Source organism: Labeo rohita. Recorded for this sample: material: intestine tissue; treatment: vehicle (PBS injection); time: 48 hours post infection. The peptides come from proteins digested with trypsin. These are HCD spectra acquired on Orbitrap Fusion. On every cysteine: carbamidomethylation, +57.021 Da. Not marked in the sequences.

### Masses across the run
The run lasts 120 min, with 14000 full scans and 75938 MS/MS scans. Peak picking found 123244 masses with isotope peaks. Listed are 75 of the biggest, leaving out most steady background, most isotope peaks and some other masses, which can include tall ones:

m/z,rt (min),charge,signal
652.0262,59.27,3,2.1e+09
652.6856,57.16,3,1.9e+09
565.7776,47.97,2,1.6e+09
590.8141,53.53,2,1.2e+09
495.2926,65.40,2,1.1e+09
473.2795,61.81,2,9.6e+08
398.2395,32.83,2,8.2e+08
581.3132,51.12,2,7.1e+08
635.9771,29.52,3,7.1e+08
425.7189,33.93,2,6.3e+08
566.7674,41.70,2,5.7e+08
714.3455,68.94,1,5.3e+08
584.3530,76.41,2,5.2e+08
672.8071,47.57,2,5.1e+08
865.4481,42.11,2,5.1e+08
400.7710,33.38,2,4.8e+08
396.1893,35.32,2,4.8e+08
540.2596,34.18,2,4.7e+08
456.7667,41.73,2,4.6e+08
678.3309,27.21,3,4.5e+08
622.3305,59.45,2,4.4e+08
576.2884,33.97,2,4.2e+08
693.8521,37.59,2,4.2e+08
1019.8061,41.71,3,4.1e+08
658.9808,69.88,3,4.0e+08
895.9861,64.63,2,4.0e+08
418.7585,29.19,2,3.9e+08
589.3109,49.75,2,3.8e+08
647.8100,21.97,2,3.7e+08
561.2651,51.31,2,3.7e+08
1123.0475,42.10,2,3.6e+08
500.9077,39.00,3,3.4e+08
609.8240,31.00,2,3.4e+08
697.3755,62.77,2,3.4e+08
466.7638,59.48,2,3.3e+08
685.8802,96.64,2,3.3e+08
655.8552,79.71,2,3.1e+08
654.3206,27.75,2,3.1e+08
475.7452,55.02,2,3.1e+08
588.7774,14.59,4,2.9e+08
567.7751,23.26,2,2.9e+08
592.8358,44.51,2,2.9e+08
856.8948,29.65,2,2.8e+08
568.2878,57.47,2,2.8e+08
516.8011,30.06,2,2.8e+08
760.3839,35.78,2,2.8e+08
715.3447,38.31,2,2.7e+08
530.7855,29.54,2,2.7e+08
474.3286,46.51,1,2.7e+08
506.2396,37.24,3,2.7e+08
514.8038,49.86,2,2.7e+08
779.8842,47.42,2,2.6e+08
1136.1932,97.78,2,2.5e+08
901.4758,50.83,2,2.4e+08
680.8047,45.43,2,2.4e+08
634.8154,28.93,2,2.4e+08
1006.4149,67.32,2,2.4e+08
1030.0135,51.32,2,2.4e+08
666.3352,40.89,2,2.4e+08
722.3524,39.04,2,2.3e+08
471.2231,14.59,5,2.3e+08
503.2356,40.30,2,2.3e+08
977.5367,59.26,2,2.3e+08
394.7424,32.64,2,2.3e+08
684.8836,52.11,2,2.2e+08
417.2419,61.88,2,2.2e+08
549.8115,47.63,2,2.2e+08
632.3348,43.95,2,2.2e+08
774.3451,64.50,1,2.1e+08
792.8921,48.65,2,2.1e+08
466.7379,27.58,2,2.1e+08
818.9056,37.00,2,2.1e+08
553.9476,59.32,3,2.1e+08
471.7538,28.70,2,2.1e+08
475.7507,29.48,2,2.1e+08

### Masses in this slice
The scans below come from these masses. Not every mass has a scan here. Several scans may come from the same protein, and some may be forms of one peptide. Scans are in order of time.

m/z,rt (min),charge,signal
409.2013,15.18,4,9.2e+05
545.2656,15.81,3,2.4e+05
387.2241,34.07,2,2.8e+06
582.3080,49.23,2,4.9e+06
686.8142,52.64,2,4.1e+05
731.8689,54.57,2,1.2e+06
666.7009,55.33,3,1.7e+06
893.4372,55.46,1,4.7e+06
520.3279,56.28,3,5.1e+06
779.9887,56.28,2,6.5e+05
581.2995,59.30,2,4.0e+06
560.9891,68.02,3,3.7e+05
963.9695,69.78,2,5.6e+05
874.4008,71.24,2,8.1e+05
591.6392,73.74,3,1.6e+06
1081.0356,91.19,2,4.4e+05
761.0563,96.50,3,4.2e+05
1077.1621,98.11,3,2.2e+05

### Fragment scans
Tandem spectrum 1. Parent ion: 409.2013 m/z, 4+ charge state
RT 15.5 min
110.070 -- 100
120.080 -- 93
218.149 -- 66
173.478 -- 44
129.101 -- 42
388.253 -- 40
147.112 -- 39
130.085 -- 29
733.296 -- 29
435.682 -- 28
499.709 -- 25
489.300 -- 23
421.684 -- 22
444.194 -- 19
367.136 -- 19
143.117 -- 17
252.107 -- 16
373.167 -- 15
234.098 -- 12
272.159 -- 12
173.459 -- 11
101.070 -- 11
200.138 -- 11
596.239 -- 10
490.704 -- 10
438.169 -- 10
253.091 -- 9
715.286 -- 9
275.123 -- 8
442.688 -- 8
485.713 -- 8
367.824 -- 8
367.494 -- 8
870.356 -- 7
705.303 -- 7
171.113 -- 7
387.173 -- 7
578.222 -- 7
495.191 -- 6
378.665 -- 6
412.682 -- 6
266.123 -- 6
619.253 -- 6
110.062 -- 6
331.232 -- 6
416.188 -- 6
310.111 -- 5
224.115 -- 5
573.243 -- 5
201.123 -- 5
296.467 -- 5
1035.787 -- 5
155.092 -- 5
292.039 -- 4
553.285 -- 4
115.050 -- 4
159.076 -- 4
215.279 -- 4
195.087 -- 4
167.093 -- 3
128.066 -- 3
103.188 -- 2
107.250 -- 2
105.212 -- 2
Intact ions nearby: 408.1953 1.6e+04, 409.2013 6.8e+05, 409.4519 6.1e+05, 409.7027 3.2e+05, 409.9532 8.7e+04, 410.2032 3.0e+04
Sequence: GGHDAGTHHQFTGIAK - 0.99
Source protein: ATP synthase membrane subunit K, mitochondrial (H4Q32_004874, A0ABQ8N060)
Ion assignments:
110.070 -- 100 "immonium H"
120.080 -- 93 "immonium F"
218.149 -- 66 "y2"
173.478 -- 44 "none"
129.101 -- 42 "y1-H2O"
388.253 -- 40 "y4"
147.112 -- 39 "y1"
130.085 -- 29 "y1-NH3"
733.296 -- 29 "b8"
435.682 -- 28 "b9 2+"
499.709 -- 25 "b10 2+"
489.300 -- 23 "y5"
421.684 -- 22 "none"
444.194 -- 19 "none"
367.136 -- 19 "b4"
143.117 -- 17 "internal GI-CO"
252.107 -- 16 "b3"
373.167 -- 15 "none"
234.098 -- 12 "b3-H2O"
272.159 -- 12 "internal TGI"
173.459 -- 11 "none"
101.070 -- 11 "immonium Q"
200.138 -- 11 "y2-H2O"
596.239 -- 10 "b7"
490.704 -- 10 "b10-H2O 2+"
438.169 -- 10 "b5"
253.091 -- 9 "internal HD"
715.286 -- 9 "b8-H2O"
275.123 -- 8 "internal HH"
442.688 -- 8 "none"
485.713 -- 8 "none"
367.824 -- 8 "none"
367.494 -- 8 "none"
870.356 -- 7 "b9"
705.303 -- 7 "a8"
171.113 -- 7 "internal GI"
387.173 -- 7 "none"
578.222 -- 7 "b7-H2O"
495.191 -- 6 "b6"
378.665 -- 6 "none"
412.682 -- 6 "none"
266.123 -- 6 "internal HQ"
619.253 -- 6 "none"
110.062 -- 6 "none"
331.232 -- 6 "y3"
416.188 -- 6 "none"
310.111 -- 5 "internal GHD"
224.115 -- 5 "a3"
573.243 -- 5 "b11 2+"
201.123 -- 5 "y2-NH3"
296.467 -- 5 "none"
1035.787 -- 5 "none"
155.092 -- 5 "none"
292.039 -- 4 "none"
553.285 -- 4 "none"
115.050 -- 4 "b2"
159.076 -- 4 "internal GT"
215.279 -- 4 "none"
195.087 -- 4 "internal GH"
167.093 -- 3 "internal GH-CO"
128.066 -- 3 "none"
103.188 -- 2 "none"
107.250 -- 2 "none"
105.212 -- 2 "none"

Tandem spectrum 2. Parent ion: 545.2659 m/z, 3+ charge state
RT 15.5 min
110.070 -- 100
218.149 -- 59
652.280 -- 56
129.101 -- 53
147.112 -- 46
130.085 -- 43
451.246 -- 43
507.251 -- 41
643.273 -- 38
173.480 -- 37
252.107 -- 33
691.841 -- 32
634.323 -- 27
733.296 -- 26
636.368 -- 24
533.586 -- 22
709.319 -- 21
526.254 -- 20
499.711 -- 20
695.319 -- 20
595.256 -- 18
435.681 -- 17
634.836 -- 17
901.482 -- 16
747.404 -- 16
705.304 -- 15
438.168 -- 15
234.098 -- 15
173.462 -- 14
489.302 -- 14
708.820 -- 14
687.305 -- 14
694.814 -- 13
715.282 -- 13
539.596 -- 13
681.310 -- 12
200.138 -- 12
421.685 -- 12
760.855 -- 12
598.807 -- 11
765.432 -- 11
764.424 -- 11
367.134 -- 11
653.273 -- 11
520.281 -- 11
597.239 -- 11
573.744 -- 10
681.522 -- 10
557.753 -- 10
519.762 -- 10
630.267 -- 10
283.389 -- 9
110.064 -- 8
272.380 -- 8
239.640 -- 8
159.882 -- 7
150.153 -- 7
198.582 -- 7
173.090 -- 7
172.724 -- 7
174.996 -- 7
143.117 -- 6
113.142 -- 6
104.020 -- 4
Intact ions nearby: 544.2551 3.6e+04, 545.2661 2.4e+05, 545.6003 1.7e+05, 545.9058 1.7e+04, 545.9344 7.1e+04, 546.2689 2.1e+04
Same neutral mass as scan 1, in a different charge state and at about the same time. Shared peaks include that scan's b4, b5, b8, b9 2+, b10 2+, y1, y2 and y5.
Sequence: GGHDAGTHHQFTGIAK - 0.99
Source protein: ATP synthase membrane subunit K, mitochondrial (H4Q32_004874, A0ABQ8N060)
Ion assignments:
110.070 -- 100 "immonium H"
218.149 -- 59 "y2"
652.280 -- 56 "b13 2+"
129.101 -- 53 "y1-H2O"
147.112 -- 46 "y1"
130.085 -- 43 "y1-NH3"
451.246 -- 43 "y8 2+"
507.251 -- 41 "y14 3+"
643.273 -- 38 "b13-H2O 2+"
173.480 -- 37 "none"
252.107 -- 33 "b3"
691.841 -- 32 "y13 2+"
634.323 -- 27 "y12 2+"
733.296 -- 26 "b8"
636.368 -- 24 "y6"
533.586 -- 22 "none"
709.319 -- 21 "b14 2+ M+1"
526.254 -- 20 "y15 3+"
499.711 -- 20 "b10 2+"
695.319 -- 20 "none"
595.256 -- 18 "none"
435.681 -- 17 "b9 2+"
634.836 -- 17 "none"
901.482 -- 16 "y8"
747.404 -- 16 "y7-NH3"
705.304 -- 15 "a8"
438.168 -- 15 "b5"
234.098 -- 15 "b3-H2O"
173.462 -- 14 "none"
489.302 -- 14 "y5"
708.820 -- 14 "b14 2+"
687.305 -- 14 "none"
694.814 -- 13 "none"
715.282 -- 13 "b8-H2O"
539.596 -- 13 "none"
681.310 -- 12 "none"
200.138 -- 12 "y2-H2O"
421.685 -- 12 "none"
760.855 -- 12 "none"
598.807 -- 11 "y11 2+"
765.432 -- 11 "none"
764.424 -- 11 "y7"
367.134 -- 11 "b4"
653.273 -- 11 "none"
520.281 -- 11 "none"
597.239 -- 11 "none"
573.744 -- 10 "none"
681.522 -- 10 "none"
557.753 -- 10 "none"
519.762 -- 10 "none"
630.267 -- 10 "none"
283.389 -- 9 "none"
110.064 -- 8 "none"
272.380 -- 8 "none"
239.640 -- 8 "none"
159.882 -- 7 "none"
150.153 -- 7 "none"
198.582 -- 7 "none"
173.090 -- 7 "none"
172.724 -- 7 "none"
174.996 -- 7 "none"
143.117 -- 6 "none"
113.142 -- 6 "none"
104.020 -- 4 "none"

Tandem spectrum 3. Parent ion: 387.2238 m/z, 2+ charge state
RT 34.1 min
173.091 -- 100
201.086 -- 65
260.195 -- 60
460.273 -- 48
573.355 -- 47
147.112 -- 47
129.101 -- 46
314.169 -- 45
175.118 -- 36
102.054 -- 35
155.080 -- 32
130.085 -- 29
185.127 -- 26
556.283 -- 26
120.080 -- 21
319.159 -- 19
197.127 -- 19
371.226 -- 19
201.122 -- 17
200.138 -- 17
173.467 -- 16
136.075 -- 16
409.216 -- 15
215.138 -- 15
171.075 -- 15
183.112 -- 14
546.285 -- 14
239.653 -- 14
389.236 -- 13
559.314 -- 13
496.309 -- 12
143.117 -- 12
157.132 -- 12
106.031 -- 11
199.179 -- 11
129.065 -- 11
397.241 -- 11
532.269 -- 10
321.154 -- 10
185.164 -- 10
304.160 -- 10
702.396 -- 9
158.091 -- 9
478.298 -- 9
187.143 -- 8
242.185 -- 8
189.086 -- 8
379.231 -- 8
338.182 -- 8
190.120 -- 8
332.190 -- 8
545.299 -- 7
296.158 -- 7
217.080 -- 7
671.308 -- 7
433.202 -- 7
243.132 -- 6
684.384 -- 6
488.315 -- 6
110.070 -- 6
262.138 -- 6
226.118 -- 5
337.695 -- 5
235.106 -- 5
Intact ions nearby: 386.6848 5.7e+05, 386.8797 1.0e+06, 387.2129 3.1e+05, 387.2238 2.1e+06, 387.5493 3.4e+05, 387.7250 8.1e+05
Sequence: AEIAELK - 0.99
Source protein: Tropomyosin alpha-4 chain (H4Q32_004604, A0ABQ8MYT8)
Ion assignments:
173.091 -- 100 "a2"
201.086 -- 65 "b2"
260.195 -- 60 "y2"
460.273 -- 48 "y4"
573.355 -- 47 "y5"
147.112 -- 47 "y1"
129.101 -- 46 "y1-H2O"
314.169 -- 45 "b3"
175.118 -- 36 "none"
102.054 -- 35 "immonium E"
155.080 -- 32 "none"
130.085 -- 29 "y1-NH3"
185.127 -- 26 "internal IA"
556.283 -- 26 "none"
120.080 -- 21 "none"
319.159 -- 19 "none"
197.127 -- 19 "none"
371.226 -- 19 "y3-H2O"
201.122 -- 17 "none"
200.138 -- 17 "none"
173.467 -- 16 "none"
136.075 -- 16 "none"
409.216 -- 15 "none"
215.138 -- 15 "internal EI-CO"
171.075 -- 15 "none"
183.112 -- 14 "none"
546.285 -- 14 "none"
239.653 -- 14 "none"
389.236 -- 13 "y3"
559.314 -- 13 "none"
496.309 -- 12 "none"
143.117 -- 12 "none"
157.132 -- 12 "internal IA-CO"
106.031 -- 11 "none"
199.179 -- 11 "none"
129.065 -- 11 "none"
397.241 -- 11 "none"
532.269 -- 10 "none"
321.154 -- 10 "none"
185.164 -- 10 "none"
304.160 -- 10 "none"
702.396 -- 9 "y6"
158.091 -- 9 "none"
478.298 -- 9 "none"
187.143 -- 8 "none"
242.185 -- 8 "y2-H2O"
189.086 -- 8 "none"
379.231 -- 8 "none"
338.182 -- 8 "none"
190.120 -- 8 "none"
332.190 -- 8 "none"
545.299 -- 7 "none"
296.158 -- 7 "b3-H2O"
217.080 -- 7 "none"
671.308 -- 7 "none"
433.202 -- 7 "none"
243.132 -- 6 "internal EI"
684.384 -- 6 "y6-H2O"
488.315 -- 6 "none"
110.070 -- 6 "none"
262.138 -- 6 "none"
226.118 -- 5 "none"
337.695 -- 5 "none"
235.106 -- 5 "none"

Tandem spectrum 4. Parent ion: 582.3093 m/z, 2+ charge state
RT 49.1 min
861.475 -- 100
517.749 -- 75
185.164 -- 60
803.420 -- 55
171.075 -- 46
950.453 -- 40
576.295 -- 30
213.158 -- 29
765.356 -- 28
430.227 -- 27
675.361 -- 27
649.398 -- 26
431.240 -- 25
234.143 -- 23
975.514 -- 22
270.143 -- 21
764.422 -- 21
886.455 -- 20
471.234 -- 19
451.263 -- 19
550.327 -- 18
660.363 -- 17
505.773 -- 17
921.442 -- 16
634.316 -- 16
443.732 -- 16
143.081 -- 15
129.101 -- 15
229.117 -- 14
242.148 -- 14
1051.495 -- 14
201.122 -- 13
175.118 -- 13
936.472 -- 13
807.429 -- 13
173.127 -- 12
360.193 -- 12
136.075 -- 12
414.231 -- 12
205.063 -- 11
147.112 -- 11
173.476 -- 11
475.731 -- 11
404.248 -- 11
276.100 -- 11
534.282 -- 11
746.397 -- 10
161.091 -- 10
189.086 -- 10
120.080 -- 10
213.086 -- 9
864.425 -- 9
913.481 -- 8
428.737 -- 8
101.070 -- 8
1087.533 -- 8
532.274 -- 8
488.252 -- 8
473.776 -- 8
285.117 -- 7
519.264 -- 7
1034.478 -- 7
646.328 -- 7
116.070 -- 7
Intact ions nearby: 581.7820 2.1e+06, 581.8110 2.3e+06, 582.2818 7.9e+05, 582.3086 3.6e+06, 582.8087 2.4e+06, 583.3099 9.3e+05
Sequence: STNPDVVYLR - 0.98
Source protein: SLAM family member 7-like isoform X1 (ROHU_015132, A0A498NQJ5)
Ion assignments:
861.475 -- 100 "y7"
517.749 -- 75 "none"
185.164 -- 60 "none"
803.420 -- 55 "none"
171.075 -- 46 "b2-H2O"
950.453 -- 40 "none"
576.295 -- 30 "none"
213.158 -- 29 "none"
765.356 -- 28 "none"
430.227 -- 27 "none"
675.361 -- 27 "none"
649.398 -- 26 "y5"
431.240 -- 25 "y7 2+"
234.143 -- 23 "none"
975.514 -- 22 "y8"
270.143 -- 21 "none"
764.422 -- 21 "y6"
886.455 -- 20 "none"
471.234 -- 19 "none"
451.263 -- 19 "y3"
550.327 -- 18 "y4"
660.363 -- 17 "none"
505.773 -- 17 "none"
921.442 -- 16 "none"
634.316 -- 16 "none"
443.732 -- 16 "none"
143.081 -- 15 "none"
129.101 -- 15 "none"
229.117 -- 14 "none"
242.148 -- 14 "none"
1051.495 -- 14 "none"
201.122 -- 13 "none"
175.118 -- 13 "y1"
936.472 -- 13 "none"
807.429 -- 13 "none"
173.127 -- 12 "none"
360.193 -- 12 "none"
136.075 -- 12 "immonium Y"
414.231 -- 12 "none"
205.063 -- 11 "none"
147.112 -- 11 "none"
173.476 -- 11 "none"
475.731 -- 11 "none"
404.248 -- 11 "none"
276.100 -- 11 "none"
534.282 -- 11 "none"
746.397 -- 10 "none"
161.091 -- 10 "a2"
189.086 -- 10 "b2"
120.080 -- 10 "none"
213.086 -- 9 "none"
864.425 -- 9 "none"
913.481 -- 8 "none"
428.737 -- 8 "none"
101.070 -- 8 "none"
1087.533 -- 8 "none"
532.274 -- 8 "none"
488.252 -- 8 "none"
473.776 -- 8 "none"
285.117 -- 7 "b3-H2O"
519.264 -- 7 "none"
1034.478 -- 7 "none"
646.328 -- 7 "none"
116.070 -- 7 "none"
Likely co-fragmented peptide: VIM[+15.9949]GAVGDAVSK, 2+, precursor 581.81. Ions: 147.11 -> y1, 213.16 -> b2, 234.14 -> y2, 360.19 -> b3, 404.25 -> y4, 488.25 -> b5, 576.30 -> y6, 675.36 -> y7, 746.40 -> y8, 803.42 -> y9, 950.45 -> y10

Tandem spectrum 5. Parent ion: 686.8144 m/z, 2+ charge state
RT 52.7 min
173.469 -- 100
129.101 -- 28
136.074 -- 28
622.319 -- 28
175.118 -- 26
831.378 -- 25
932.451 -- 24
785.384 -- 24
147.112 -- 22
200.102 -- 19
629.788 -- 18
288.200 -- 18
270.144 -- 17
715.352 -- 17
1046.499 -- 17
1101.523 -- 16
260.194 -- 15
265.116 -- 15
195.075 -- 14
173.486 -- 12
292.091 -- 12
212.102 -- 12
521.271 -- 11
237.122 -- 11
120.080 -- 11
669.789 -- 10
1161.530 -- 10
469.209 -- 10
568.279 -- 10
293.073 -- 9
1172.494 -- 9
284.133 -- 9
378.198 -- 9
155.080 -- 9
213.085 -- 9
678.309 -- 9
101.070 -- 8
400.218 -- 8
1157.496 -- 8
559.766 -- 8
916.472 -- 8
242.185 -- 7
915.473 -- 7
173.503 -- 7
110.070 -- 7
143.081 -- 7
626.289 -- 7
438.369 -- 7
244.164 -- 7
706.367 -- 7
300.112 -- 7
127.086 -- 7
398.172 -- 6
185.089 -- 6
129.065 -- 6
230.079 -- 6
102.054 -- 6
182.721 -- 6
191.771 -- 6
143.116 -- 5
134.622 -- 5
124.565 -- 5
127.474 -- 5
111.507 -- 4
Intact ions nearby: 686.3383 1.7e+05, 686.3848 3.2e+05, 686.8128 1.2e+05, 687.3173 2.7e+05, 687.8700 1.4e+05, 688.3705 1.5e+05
Sequence: NPDNFYTCTLK - 0.99
Source protein: SLAM family member 7-like isoform X1 (ROHU_015132, A0A498NQJ5)
Ion assignments:
173.469 -- 100 "none"
129.101 -- 28 "y1-H2O"
136.074 -- 28 "immonium Y"
622.319 -- 28 "y5"
175.118 -- 26 "none"
831.378 -- 25 "none"
932.451 -- 24 "y7"
785.384 -- 24 "y6"
147.112 -- 22 "y1"
200.102 -- 19 "none"
629.788 -- 18 "y10 2+"
288.200 -- 18 "none"
270.144 -- 17 "none"
715.352 -- 17 "none"
1046.499 -- 17 "y8"
1101.523 -- 16 "none"
260.194 -- 15 "y2"
265.116 -- 15 "none"
195.075 -- 14 "b2-NH3"
173.486 -- 12 "none"
292.091 -- 12 "none"
212.102 -- 12 "b2"
521.271 -- 11 "y4"
237.122 -- 11 "none"
120.080 -- 11 "immonium F"
669.789 -- 10 "none"
1161.530 -- 10 "y9"
469.209 -- 10 "none"
568.279 -- 10 "none"
293.073 -- 9 "none"
1172.494 -- 9 "none"
284.133 -- 9 "none"
378.198 -- 9 "none"
155.080 -- 9 "none"
213.085 -- 9 "none"
678.309 -- 9 "none"
101.070 -- 8 "none"
400.218 -- 8 "none"
1157.496 -- 8 "none"
559.766 -- 8 "none"
916.472 -- 8 "none"
242.185 -- 7 "y2-H2O"
915.473 -- 7 "none"
173.503 -- 7 "none"
110.070 -- 7 "none"
143.081 -- 7 "none"
626.289 -- 7 "none"
438.369 -- 7 "none"
244.164 -- 7 "none"
706.367 -- 7 "none"
300.112 -- 7 "none"
127.086 -- 7 "none"
398.172 -- 6 "none"
185.089 -- 6 "none"
129.065 -- 6 "none"
230.079 -- 6 "none"
102.054 -- 6 "none"
182.721 -- 6 "none"
191.771 -- 6 "none"
143.116 -- 5 "none"
134.622 -- 5 "none"
124.565 -- 5 "none"
127.474 -- 5 "none"
111.507 -- 4 "none"

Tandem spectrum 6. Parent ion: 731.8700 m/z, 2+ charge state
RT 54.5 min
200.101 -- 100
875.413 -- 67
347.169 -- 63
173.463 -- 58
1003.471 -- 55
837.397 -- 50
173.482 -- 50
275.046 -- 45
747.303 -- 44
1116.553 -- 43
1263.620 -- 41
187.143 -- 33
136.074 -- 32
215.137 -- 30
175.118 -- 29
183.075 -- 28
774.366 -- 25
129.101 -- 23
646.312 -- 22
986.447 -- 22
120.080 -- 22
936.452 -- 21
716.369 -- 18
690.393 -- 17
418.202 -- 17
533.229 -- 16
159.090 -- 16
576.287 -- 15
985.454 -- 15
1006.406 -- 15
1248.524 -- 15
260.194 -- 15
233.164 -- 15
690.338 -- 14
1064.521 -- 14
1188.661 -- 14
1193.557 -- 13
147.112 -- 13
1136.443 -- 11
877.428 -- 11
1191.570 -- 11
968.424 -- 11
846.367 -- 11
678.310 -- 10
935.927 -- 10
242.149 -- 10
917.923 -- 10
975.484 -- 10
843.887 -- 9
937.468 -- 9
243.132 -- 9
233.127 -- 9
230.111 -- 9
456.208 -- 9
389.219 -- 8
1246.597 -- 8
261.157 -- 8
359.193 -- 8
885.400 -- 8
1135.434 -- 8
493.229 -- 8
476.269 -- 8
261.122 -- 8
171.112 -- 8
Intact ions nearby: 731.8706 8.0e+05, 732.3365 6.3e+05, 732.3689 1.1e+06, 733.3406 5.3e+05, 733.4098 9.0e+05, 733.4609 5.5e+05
Sequence: AQFLQTQLDNER - 0.99
Source protein: Tropomyosin alpha-4 chain (H4Q32_004604, A0ABQ8MYT8)
Ion assignments:
200.101 -- 100 "b2"
875.413 -- 67 "y7"
347.169 -- 63 "b3"
173.463 -- 58 "none"
1003.471 -- 55 "y8"
837.397 -- 50 "none"
173.482 -- 50 "none"
275.046 -- 45 "none"
747.303 -- 44 "none"
1116.553 -- 43 "y9"
1263.620 -- 41 "y10"
187.143 -- 33 "none"
136.074 -- 32 "none"
215.137 -- 30 "none"
175.118 -- 29 "y1"
183.075 -- 28 "b2-NH3"
774.366 -- 25 "y6"
129.101 -- 23 "none"
646.312 -- 22 "y5"
986.447 -- 22 "y8-NH3"
120.080 -- 22 "immonium F"
936.452 -- 21 "none"
716.369 -- 18 "none"
690.393 -- 17 "none"
418.202 -- 17 "y3"
533.229 -- 16 "y4"
159.090 -- 16 "none"
576.287 -- 15 "none"
985.454 -- 15 "y8-H2O"
1006.406 -- 15 "none"
1248.524 -- 15 "none"
260.194 -- 15 "none"
233.164 -- 15 "internal FL-CO"
690.338 -- 14 "none"
1064.521 -- 14 "none"
1188.661 -- 14 "none"
1193.557 -- 13 "none"
147.112 -- 13 "none"
1136.443 -- 11 "none"
877.428 -- 11 "none"
1191.570 -- 11 "none"
968.424 -- 11 "none"
846.367 -- 11 "none"
678.310 -- 10 "none"
935.927 -- 10 "none"
242.149 -- 10 "internal LQ"
917.923 -- 10 "none"
975.484 -- 10 "none"
843.887 -- 9 "none"
937.468 -- 9 "none"
243.132 -- 9 "none"
233.127 -- 9 "none"
230.111 -- 9 "internal QT"
456.208 -- 9 "none"
389.219 -- 8 "none"
1246.597 -- 8 "y10-NH3"
261.157 -- 8 "internal FL"
359.193 -- 8 "none"
885.400 -- 8 "none"
1135.434 -- 8 "none"
493.229 -- 8 "y8-H2O 2+"
476.269 -- 8 "none"
261.122 -- 8 "none"
171.112 -- 8 "none"

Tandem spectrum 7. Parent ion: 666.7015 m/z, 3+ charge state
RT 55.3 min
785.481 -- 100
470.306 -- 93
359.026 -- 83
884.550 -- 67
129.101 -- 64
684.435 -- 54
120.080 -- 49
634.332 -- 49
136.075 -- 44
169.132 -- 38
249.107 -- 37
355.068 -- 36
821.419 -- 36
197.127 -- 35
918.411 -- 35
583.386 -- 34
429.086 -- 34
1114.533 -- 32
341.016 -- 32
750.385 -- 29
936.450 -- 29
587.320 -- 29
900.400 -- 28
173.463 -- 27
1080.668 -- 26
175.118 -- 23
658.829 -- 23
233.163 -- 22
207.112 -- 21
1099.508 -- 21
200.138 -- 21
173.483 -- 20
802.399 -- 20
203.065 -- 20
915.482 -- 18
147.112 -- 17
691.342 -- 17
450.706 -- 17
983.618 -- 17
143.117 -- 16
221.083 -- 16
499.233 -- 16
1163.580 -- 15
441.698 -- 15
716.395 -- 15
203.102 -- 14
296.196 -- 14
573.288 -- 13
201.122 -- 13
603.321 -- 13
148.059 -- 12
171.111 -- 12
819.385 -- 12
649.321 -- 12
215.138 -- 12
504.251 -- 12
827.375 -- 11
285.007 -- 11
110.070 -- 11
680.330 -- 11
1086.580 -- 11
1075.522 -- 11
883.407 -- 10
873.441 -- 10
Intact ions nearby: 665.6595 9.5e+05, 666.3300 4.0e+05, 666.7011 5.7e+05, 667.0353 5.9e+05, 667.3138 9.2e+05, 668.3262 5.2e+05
Sequence: SDTSKPNTSPVVTTLPVVR - 0.99
Source protein: CUB and zona pellucida-like domain-containing 1 (ROHU_029813, A0A498LYJ9)
Ion assignments:
785.481 -- 100 "y7"
470.306 -- 93 "y4"
359.026 -- 83 "none"
884.550 -- 67 "y8"
129.101 -- 64 "none"
684.435 -- 54 "y6"
120.080 -- 49 "none"
634.332 -- 49 "none"
136.075 -- 44 "none"
169.132 -- 38 "none"
249.107 -- 37 "none"
355.068 -- 36 "none"
821.419 -- 36 "none"
197.127 -- 35 "none"
918.411 -- 35 "b9"
583.386 -- 34 "y5"
429.086 -- 34 "none"
1114.533 -- 32 "b11"
341.016 -- 32 "none"
750.385 -- 29 "none"
936.450 -- 29 "none"
587.320 -- 29 "none"
900.400 -- 28 "b9-H2O"
173.463 -- 27 "none"
1080.668 -- 26 "y10"
175.118 -- 23 "y1"
658.829 -- 23 "none"
233.163 -- 22 "none"
207.112 -- 21 "none"
1099.508 -- 21 "none"
200.138 -- 21 "none"
173.483 -- 20 "none"
802.399 -- 20 "none"
203.065 -- 20 "b2"
915.482 -- 18 "none"
147.112 -- 17 "none"
691.342 -- 17 "none"
450.706 -- 17 "b9-H2O 2+"
983.618 -- 17 "y9"
143.117 -- 16 "none"
221.083 -- 16 "none"
499.233 -- 16 "b10-H2O 2+"
1163.580 -- 15 "none"
441.698 -- 15 "none"
716.395 -- 15 "none"
203.102 -- 14 "none"
296.196 -- 14 "internal PVV"
573.288 -- 13 "none"
201.122 -- 13 "none"
603.321 -- 13 "none"
148.059 -- 12 "none"
171.111 -- 12 "none"
819.385 -- 12 "none"
649.321 -- 12 "none"
215.138 -- 12 "none"
504.251 -- 12 "none"
827.375 -- 11 "none"
285.007 -- 11 "none"
110.070 -- 11 "none"
680.330 -- 11 "none"
1086.580 -- 11 "none"
1075.522 -- 11 "none"
883.407 -- 10 "none"
873.441 -- 10 "none"

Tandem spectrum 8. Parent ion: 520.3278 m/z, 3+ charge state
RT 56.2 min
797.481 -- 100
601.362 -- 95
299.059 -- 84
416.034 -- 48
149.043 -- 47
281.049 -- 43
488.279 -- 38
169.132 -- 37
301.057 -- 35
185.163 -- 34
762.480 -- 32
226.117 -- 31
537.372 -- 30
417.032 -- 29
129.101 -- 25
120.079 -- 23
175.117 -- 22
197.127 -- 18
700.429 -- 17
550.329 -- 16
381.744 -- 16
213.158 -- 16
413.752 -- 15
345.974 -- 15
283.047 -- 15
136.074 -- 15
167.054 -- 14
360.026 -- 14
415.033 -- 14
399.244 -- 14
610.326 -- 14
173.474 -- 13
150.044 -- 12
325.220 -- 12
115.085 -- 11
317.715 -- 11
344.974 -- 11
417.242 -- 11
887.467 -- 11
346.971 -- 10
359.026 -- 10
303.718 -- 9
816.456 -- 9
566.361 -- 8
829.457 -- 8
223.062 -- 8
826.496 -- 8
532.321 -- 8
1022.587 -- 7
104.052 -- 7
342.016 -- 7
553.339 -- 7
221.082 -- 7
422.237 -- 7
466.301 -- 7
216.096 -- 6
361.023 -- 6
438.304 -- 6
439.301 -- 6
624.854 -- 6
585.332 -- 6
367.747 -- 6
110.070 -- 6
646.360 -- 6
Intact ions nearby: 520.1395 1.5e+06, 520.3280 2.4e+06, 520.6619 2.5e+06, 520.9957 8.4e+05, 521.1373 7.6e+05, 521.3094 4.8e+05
Sequence: VLKPVPQPVIAIER - 0.99
Source protein: SLAM family member 7-like isoform X1 (ROHU_015132, A0A498NQJ5)
Ion assignments:
797.481 -- 100 "y7"
601.362 -- 95 "y5"
299.059 -- 84 "none"
416.034 -- 48 "none"
149.043 -- 47 "none"
281.049 -- 43 "none"
488.279 -- 38 "y4"
169.132 -- 37 "none"
301.057 -- 35 "none"
185.163 -- 34 "a2"
762.480 -- 32 "b7"
226.117 -- 31 "none"
537.372 -- 30 "b5"
417.032 -- 29 "none"
129.101 -- 25 "none"
120.079 -- 23 "none"
175.117 -- 22 "y1"
197.127 -- 18 "none"
700.429 -- 17 "y6"
550.329 -- 16 "none"
381.744 -- 16 "b7 2+"
213.158 -- 16 "b2"
413.752 -- 15 "none"
345.974 -- 15 "none"
283.047 -- 15 "none"
136.074 -- 15 "none"
167.054 -- 14 "none"
360.026 -- 14 "none"
415.033 -- 14 "none"
399.244 -- 14 "y7 2+"
610.326 -- 14 "none"
173.474 -- 13 "none"
150.044 -- 12 "none"
325.220 -- 12 "internal KPV"
115.085 -- 11 "none"
317.715 -- 11 "b6 2+"
344.974 -- 11 "none"
417.242 -- 11 "y3"
887.467 -- 11 "none"
346.971 -- 10 "none"
359.026 -- 10 "none"
303.718 -- 9 "none"
816.456 -- 9 "none"
566.361 -- 8 "none"
829.457 -- 8 "none"
223.062 -- 8 "none"
826.496 -- 8 "none"
532.321 -- 8 "none"
1022.587 -- 7 "y9"
104.052 -- 7 "none"
342.016 -- 7 "none"
553.339 -- 7 "none"
221.082 -- 7 "none"
422.237 -- 7 "internal PVPQ"
466.301 -- 7 "none"
216.096 -- 6 "none"
361.023 -- 6 "none"
438.304 -- 6 "b4"
439.301 -- 6 "none"
624.854 -- 6 "none"
585.332 -- 6 "none"
367.747 -- 6 "none"
110.070 -- 6 "none"
646.360 -- 6 "none"

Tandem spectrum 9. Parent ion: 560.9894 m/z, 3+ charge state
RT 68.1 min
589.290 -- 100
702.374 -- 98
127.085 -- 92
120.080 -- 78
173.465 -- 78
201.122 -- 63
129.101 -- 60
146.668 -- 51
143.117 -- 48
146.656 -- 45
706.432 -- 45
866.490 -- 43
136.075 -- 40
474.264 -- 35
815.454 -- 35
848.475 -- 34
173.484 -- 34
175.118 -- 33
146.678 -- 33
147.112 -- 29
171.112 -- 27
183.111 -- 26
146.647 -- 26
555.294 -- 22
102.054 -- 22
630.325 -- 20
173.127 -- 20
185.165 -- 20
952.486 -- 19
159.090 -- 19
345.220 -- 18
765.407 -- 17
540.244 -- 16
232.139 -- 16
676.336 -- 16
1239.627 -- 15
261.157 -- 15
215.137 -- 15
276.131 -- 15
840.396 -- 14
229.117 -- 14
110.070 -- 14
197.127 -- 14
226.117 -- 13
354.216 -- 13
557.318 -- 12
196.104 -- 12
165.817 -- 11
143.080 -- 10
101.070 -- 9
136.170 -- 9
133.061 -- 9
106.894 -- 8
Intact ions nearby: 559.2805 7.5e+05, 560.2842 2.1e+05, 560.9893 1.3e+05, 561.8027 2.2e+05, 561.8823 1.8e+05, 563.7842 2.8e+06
Sequence: EVTKPTPLILDELGR - 0.99
Source protein: U4/U6 small nuclear ribonucleoprotein Prp3 (H4Q32_018004, A0ABQ8LY60)
Ion assignments:
589.290 -- 100 "y5"
702.374 -- 98 "y6"
127.085 -- 92 "none"
120.080 -- 78 "none"
173.465 -- 78 "none"
201.122 -- 63 "a2"
129.101 -- 60 "none"
146.668 -- 51 "none"
143.117 -- 48 "none"
146.656 -- 45 "none"
706.432 -- 45 "none"
866.490 -- 43 "b8"
136.075 -- 40 "none"
474.264 -- 35 "y4"
815.454 -- 35 "y7"
848.475 -- 34 "b8-H2O"
173.484 -- 34 "none"
175.118 -- 33 "y1"
146.678 -- 33 "none"
147.112 -- 29 "none"
171.112 -- 27 "none"
183.111 -- 26 "none"
146.647 -- 26 "none"
555.294 -- 22 "none"
102.054 -- 22 "a1"
630.325 -- 20 "none"
173.127 -- 20 "none"
185.165 -- 20 "none"
952.486 -- 19 "none"
159.090 -- 19 "none"
345.220 -- 18 "y3"
765.407 -- 17 "none"
540.244 -- 16 "none"
232.139 -- 16 "y2"
676.336 -- 16 "none"
1239.627 -- 15 "none"
261.157 -- 15 "none"
215.137 -- 15 "none"
276.131 -- 15 "none"
840.396 -- 14 "none"
229.117 -- 14 "b2"
110.070 -- 14 "none"
197.127 -- 14 "none"
226.117 -- 13 "none"
354.216 -- 13 "none"
557.318 -- 12 "none"
196.104 -- 12 "none"
165.817 -- 11 "none"
143.080 -- 10 "none"
101.070 -- 9 "none"
136.170 -- 9 "none"
133.061 -- 9 "none"
106.894 -- 8 "none"

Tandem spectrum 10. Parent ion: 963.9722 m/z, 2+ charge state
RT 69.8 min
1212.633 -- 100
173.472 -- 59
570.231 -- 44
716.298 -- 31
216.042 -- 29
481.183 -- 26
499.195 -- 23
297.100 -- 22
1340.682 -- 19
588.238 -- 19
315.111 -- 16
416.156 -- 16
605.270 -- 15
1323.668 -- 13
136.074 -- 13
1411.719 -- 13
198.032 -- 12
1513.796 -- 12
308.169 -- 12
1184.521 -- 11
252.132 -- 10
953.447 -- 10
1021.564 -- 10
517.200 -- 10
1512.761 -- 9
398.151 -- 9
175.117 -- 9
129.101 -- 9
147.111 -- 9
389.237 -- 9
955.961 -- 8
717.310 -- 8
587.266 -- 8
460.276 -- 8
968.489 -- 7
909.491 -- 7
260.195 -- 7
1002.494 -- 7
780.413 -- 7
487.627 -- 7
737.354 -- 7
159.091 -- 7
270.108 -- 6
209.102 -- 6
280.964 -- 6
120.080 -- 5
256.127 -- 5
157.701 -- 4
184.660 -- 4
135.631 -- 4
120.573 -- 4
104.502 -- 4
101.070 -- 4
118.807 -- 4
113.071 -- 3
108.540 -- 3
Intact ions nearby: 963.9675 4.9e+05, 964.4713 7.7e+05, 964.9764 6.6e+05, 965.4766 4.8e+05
Sequence: unknown

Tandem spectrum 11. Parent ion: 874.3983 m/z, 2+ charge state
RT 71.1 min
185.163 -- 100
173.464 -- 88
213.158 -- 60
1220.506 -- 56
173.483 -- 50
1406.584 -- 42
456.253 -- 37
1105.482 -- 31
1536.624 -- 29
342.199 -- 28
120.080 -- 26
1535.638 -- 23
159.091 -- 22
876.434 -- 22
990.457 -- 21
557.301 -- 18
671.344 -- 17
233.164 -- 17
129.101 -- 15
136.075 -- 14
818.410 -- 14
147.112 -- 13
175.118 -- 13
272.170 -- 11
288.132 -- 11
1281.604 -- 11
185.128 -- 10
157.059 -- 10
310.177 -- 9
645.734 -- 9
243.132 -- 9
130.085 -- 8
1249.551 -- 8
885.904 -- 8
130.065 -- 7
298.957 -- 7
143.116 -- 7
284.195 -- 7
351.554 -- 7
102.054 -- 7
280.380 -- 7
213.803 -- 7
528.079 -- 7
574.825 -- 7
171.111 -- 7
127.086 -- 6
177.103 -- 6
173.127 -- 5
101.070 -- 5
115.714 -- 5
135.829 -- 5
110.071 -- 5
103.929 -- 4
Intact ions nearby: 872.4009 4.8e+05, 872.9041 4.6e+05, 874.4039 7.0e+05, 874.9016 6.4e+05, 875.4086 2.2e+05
Sequence: VIEWDDDGFNTPSPR - 0.99
Source protein: a variant or close relative of SLAM family member 7-like isoform X1 (ROHU_015132, A0A498NQJ5)
Ion assignments:
185.163 -- 100 "a2"
173.464 -- 88 "none"
213.158 -- 60 "b2"
1220.506 -- 56 "y11"
173.483 -- 50 "none"
1406.584 -- 42 "y12"
456.253 -- 37 "y4"
1105.482 -- 31 "y10"
1536.624 -- 29 "none"
342.199 -- 28 "b3"
120.080 -- 26 "immonium F"
1535.638 -- 23 "y13"
159.091 -- 22 "immonium W"
876.434 -- 22 "none"
990.457 -- 21 "y9"
557.301 -- 18 "y5"
671.344 -- 17 "y6"
233.164 -- 17 "none"
129.101 -- 15 "none"
136.075 -- 14 "none"
818.410 -- 14 "y7"
147.112 -- 13 "none"
175.118 -- 13 "y1"
272.170 -- 11 "y2"
288.132 -- 11 "none"
1281.604 -- 11 "none"
185.128 -- 10 "none"
157.059 -- 10 "none"
310.177 -- 9 "none"
645.734 -- 9 "none"
243.132 -- 9 "internal IE"
130.085 -- 8 "none"
1249.551 -- 8 "none"
885.904 -- 8 "none"
130.065 -- 7 "none"
298.957 -- 7 "none"
143.116 -- 7 "none"
284.195 -- 7 "none"
351.554 -- 7 "none"
102.054 -- 7 "immonium E"
280.380 -- 7 "none"
213.803 -- 7 "none"
528.079 -- 7 "none"
574.825 -- 7 "none"
171.111 -- 7 "none"
127.086 -- 6 "none"
177.103 -- 6 "none"
173.127 -- 5 "none"
101.070 -- 5 "none"
115.714 -- 5 "none"
135.829 -- 5 "none"
110.071 -- 5 "none"
103.929 -- 4 "none"

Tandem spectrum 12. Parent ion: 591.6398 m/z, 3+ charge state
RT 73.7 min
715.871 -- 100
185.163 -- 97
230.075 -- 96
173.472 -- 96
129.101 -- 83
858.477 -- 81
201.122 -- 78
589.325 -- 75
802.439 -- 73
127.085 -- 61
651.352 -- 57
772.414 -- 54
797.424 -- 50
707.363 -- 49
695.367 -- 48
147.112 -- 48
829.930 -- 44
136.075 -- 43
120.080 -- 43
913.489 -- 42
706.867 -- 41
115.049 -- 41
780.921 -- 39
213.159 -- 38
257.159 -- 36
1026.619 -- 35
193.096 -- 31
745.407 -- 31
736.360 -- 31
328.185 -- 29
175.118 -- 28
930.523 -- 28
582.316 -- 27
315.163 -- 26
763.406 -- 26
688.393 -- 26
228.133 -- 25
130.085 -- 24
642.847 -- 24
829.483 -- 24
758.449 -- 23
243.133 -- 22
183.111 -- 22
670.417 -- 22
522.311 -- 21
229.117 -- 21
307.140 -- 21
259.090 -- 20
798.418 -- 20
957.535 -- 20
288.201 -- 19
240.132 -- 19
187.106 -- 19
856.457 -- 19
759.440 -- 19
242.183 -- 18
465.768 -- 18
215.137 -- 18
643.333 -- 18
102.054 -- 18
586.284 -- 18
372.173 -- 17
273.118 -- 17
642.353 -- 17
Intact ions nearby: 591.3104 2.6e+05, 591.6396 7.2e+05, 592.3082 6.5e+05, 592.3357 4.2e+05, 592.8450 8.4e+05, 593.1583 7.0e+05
Sequence: GGDLEEELKNVTNNLK - 0.99
Source protein: Tropomyosin alpha-4 chain (H4Q32_004604, A0ABQ8MYT8)
Ion assignments:
715.871 -- 100 "y12 2+"
185.163 -- 97 "none"
230.075 -- 96 "b3"
173.472 -- 96 "none"
129.101 -- 83 "y1-H2O"
858.477 -- 81 "none"
201.122 -- 78 "none"
589.325 -- 75 "y5"
802.439 -- 73 "y7"
127.085 -- 61 "none"
651.352 -- 57 "y11 2+"
772.414 -- 54 "y13 2+"
797.424 -- 50 "none"
707.363 -- 49 "y12-NH3 2+"
695.367 -- 48 "none"
147.112 -- 48 "y1"
829.930 -- 44 "y14 2+"
136.075 -- 43 "none"
120.080 -- 43 "none"
913.489 -- 42 "none"
706.867 -- 41 "y12-H2O 2+"
115.049 -- 41 "b2"
780.921 -- 39 "none"
213.159 -- 38 "none"
257.159 -- 36 "none"
1026.619 -- 35 "none"
193.096 -- 31 "none"
745.407 -- 31 "none"
736.360 -- 31 "none"
328.185 -- 29 "none"
175.118 -- 28 "none"
930.523 -- 28 "y8"
582.316 -- 27 "none"
315.163 -- 26 "internal NVT"
763.406 -- 26 "y13-H2O 2+"
688.393 -- 26 "y6"
228.133 -- 25 "none"
130.085 -- 24 "y1-NH3"
642.847 -- 24 "none"
829.483 -- 24 "none"
758.449 -- 23 "none"
243.133 -- 22 "none"
183.111 -- 22 "none"
670.417 -- 22 "none"
522.311 -- 21 "y9 2+"
229.117 -- 21 "none"
307.140 -- 21 "none"
259.090 -- 20 "none"
798.418 -- 20 "none"
957.535 -- 20 "none"
288.201 -- 19 "none"
240.132 -- 19 "none"
187.106 -- 19 "none"
856.457 -- 19 "none"
759.440 -- 19 "none"
242.183 -- 18 "y2-H2O"
465.768 -- 18 "y8 2+"
215.137 -- 18 "none"
643.333 -- 18 "none"
102.054 -- 18 "immonium E"
586.284 -- 18 "none"
372.173 -- 17 "internal LEE"
273.118 -- 17 "none"
642.353 -- 17 "none"

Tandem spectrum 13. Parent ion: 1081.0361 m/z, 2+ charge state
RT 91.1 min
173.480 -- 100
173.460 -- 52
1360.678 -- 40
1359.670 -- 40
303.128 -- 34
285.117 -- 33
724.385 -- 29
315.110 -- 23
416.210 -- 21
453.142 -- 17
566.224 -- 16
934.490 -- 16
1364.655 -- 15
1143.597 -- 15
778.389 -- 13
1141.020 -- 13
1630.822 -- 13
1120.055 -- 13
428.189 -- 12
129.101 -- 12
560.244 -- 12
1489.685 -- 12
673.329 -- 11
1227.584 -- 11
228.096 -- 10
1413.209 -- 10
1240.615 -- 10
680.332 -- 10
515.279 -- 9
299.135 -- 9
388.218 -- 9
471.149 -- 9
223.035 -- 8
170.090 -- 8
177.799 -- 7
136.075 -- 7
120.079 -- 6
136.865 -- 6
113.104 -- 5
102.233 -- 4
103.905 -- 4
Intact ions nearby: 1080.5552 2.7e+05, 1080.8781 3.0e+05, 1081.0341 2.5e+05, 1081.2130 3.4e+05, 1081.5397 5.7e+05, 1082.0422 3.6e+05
Sequence: unidentified

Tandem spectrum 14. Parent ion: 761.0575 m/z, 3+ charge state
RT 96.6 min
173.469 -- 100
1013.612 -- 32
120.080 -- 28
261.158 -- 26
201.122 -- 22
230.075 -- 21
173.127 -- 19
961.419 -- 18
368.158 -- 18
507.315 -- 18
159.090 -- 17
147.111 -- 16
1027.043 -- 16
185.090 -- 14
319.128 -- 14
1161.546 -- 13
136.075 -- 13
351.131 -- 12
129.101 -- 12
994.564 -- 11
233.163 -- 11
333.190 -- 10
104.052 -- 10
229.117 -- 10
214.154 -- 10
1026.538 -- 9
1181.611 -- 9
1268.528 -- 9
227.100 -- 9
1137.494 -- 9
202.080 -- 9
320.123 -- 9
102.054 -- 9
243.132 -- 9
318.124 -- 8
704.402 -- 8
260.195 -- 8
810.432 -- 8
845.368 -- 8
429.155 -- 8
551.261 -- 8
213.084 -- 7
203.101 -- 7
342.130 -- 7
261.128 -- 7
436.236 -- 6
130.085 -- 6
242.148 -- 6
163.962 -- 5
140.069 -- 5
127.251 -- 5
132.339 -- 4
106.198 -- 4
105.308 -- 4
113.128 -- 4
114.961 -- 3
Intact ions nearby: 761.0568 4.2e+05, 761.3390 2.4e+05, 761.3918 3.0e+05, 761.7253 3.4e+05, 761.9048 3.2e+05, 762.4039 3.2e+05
Sequence: not identified

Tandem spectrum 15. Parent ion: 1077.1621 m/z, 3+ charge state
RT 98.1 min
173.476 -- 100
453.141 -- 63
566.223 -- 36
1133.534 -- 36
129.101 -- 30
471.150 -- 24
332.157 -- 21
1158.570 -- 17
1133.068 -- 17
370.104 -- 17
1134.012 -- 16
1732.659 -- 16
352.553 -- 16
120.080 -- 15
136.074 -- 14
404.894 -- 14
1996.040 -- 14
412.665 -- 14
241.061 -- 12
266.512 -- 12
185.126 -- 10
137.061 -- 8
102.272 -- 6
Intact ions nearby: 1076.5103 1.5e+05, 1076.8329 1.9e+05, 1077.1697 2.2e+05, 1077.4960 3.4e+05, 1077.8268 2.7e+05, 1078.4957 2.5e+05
Sequence: unknown

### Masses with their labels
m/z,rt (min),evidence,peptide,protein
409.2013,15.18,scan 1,GGHDAGTHHQFTGIAK,"ATP synthase membrane subunit K, mitochondrial (A0ABQ8N060)"
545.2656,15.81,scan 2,GGHDAGTHHQFTGIAK,"ATP synthase membrane subunit K, mitochondrial (A0ABQ8N060)"
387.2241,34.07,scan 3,AEIAELK,Tropomyosin alpha-4 chain (A0ABQ8MYT8)
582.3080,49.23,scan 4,STNPDVVYLR,SLAM family member 7-like isoform X1 (A0A498NQJ5)
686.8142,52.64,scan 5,NPDNFYTCTLK,SLAM family member 7-like isoform X1 (A0A498NQJ5)
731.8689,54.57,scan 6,AQFLQTQLDNER,Tropomyosin alpha-4 chain (A0ABQ8MYT8)
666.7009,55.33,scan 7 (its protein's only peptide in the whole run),SDTSKPNTSPVVTTLPVVR,CUB and zona pellucida-like domain-containing 1 (A0A498LYJ9) (rests on one peptide)
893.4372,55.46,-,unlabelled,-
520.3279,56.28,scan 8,VLKPVPQPVIAIER,SLAM family member 7-like isoform X1 (A0A498NQJ5)
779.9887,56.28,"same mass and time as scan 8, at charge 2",VLKPVPQPVIAIER,SLAM family member 7-like isoform X1 (A0A498NQJ5)
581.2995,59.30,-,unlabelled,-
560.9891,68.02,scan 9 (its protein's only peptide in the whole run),EVTKPTPLILDELGR,U4/U6 small nuclear ribonucleoprotein Prp3 (A0ABQ8LY60) (rests on one peptide)
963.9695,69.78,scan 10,unlabelled,-
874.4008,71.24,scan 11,VIEWDDDGFNTPSPR,a variant or close relative of SLAM family member 7-like isoform X1 (A0A498NQJ5)
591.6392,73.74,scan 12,GGDLEEELKNVTNNLK,Tropomyosin alpha-4 chain (A0ABQ8MYT8)
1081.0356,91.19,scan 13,unlabelled,-
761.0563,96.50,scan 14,unlabelled,-
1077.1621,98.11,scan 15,unlabelled,-

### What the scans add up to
- Scans 3, 6 and 12: 3 peptides of Tropomyosin alpha-4 chain (H4Q32_004604, A0ABQ8MYT8). These scans cover residues 97-108 and 216-238 of its 317 residues.
- Scans 4, 5, 8 and 11: 4 peptides of SLAM family member 7-like isoform X1 (ROHU_015132, A0A498NQJ5) or of its close relatives.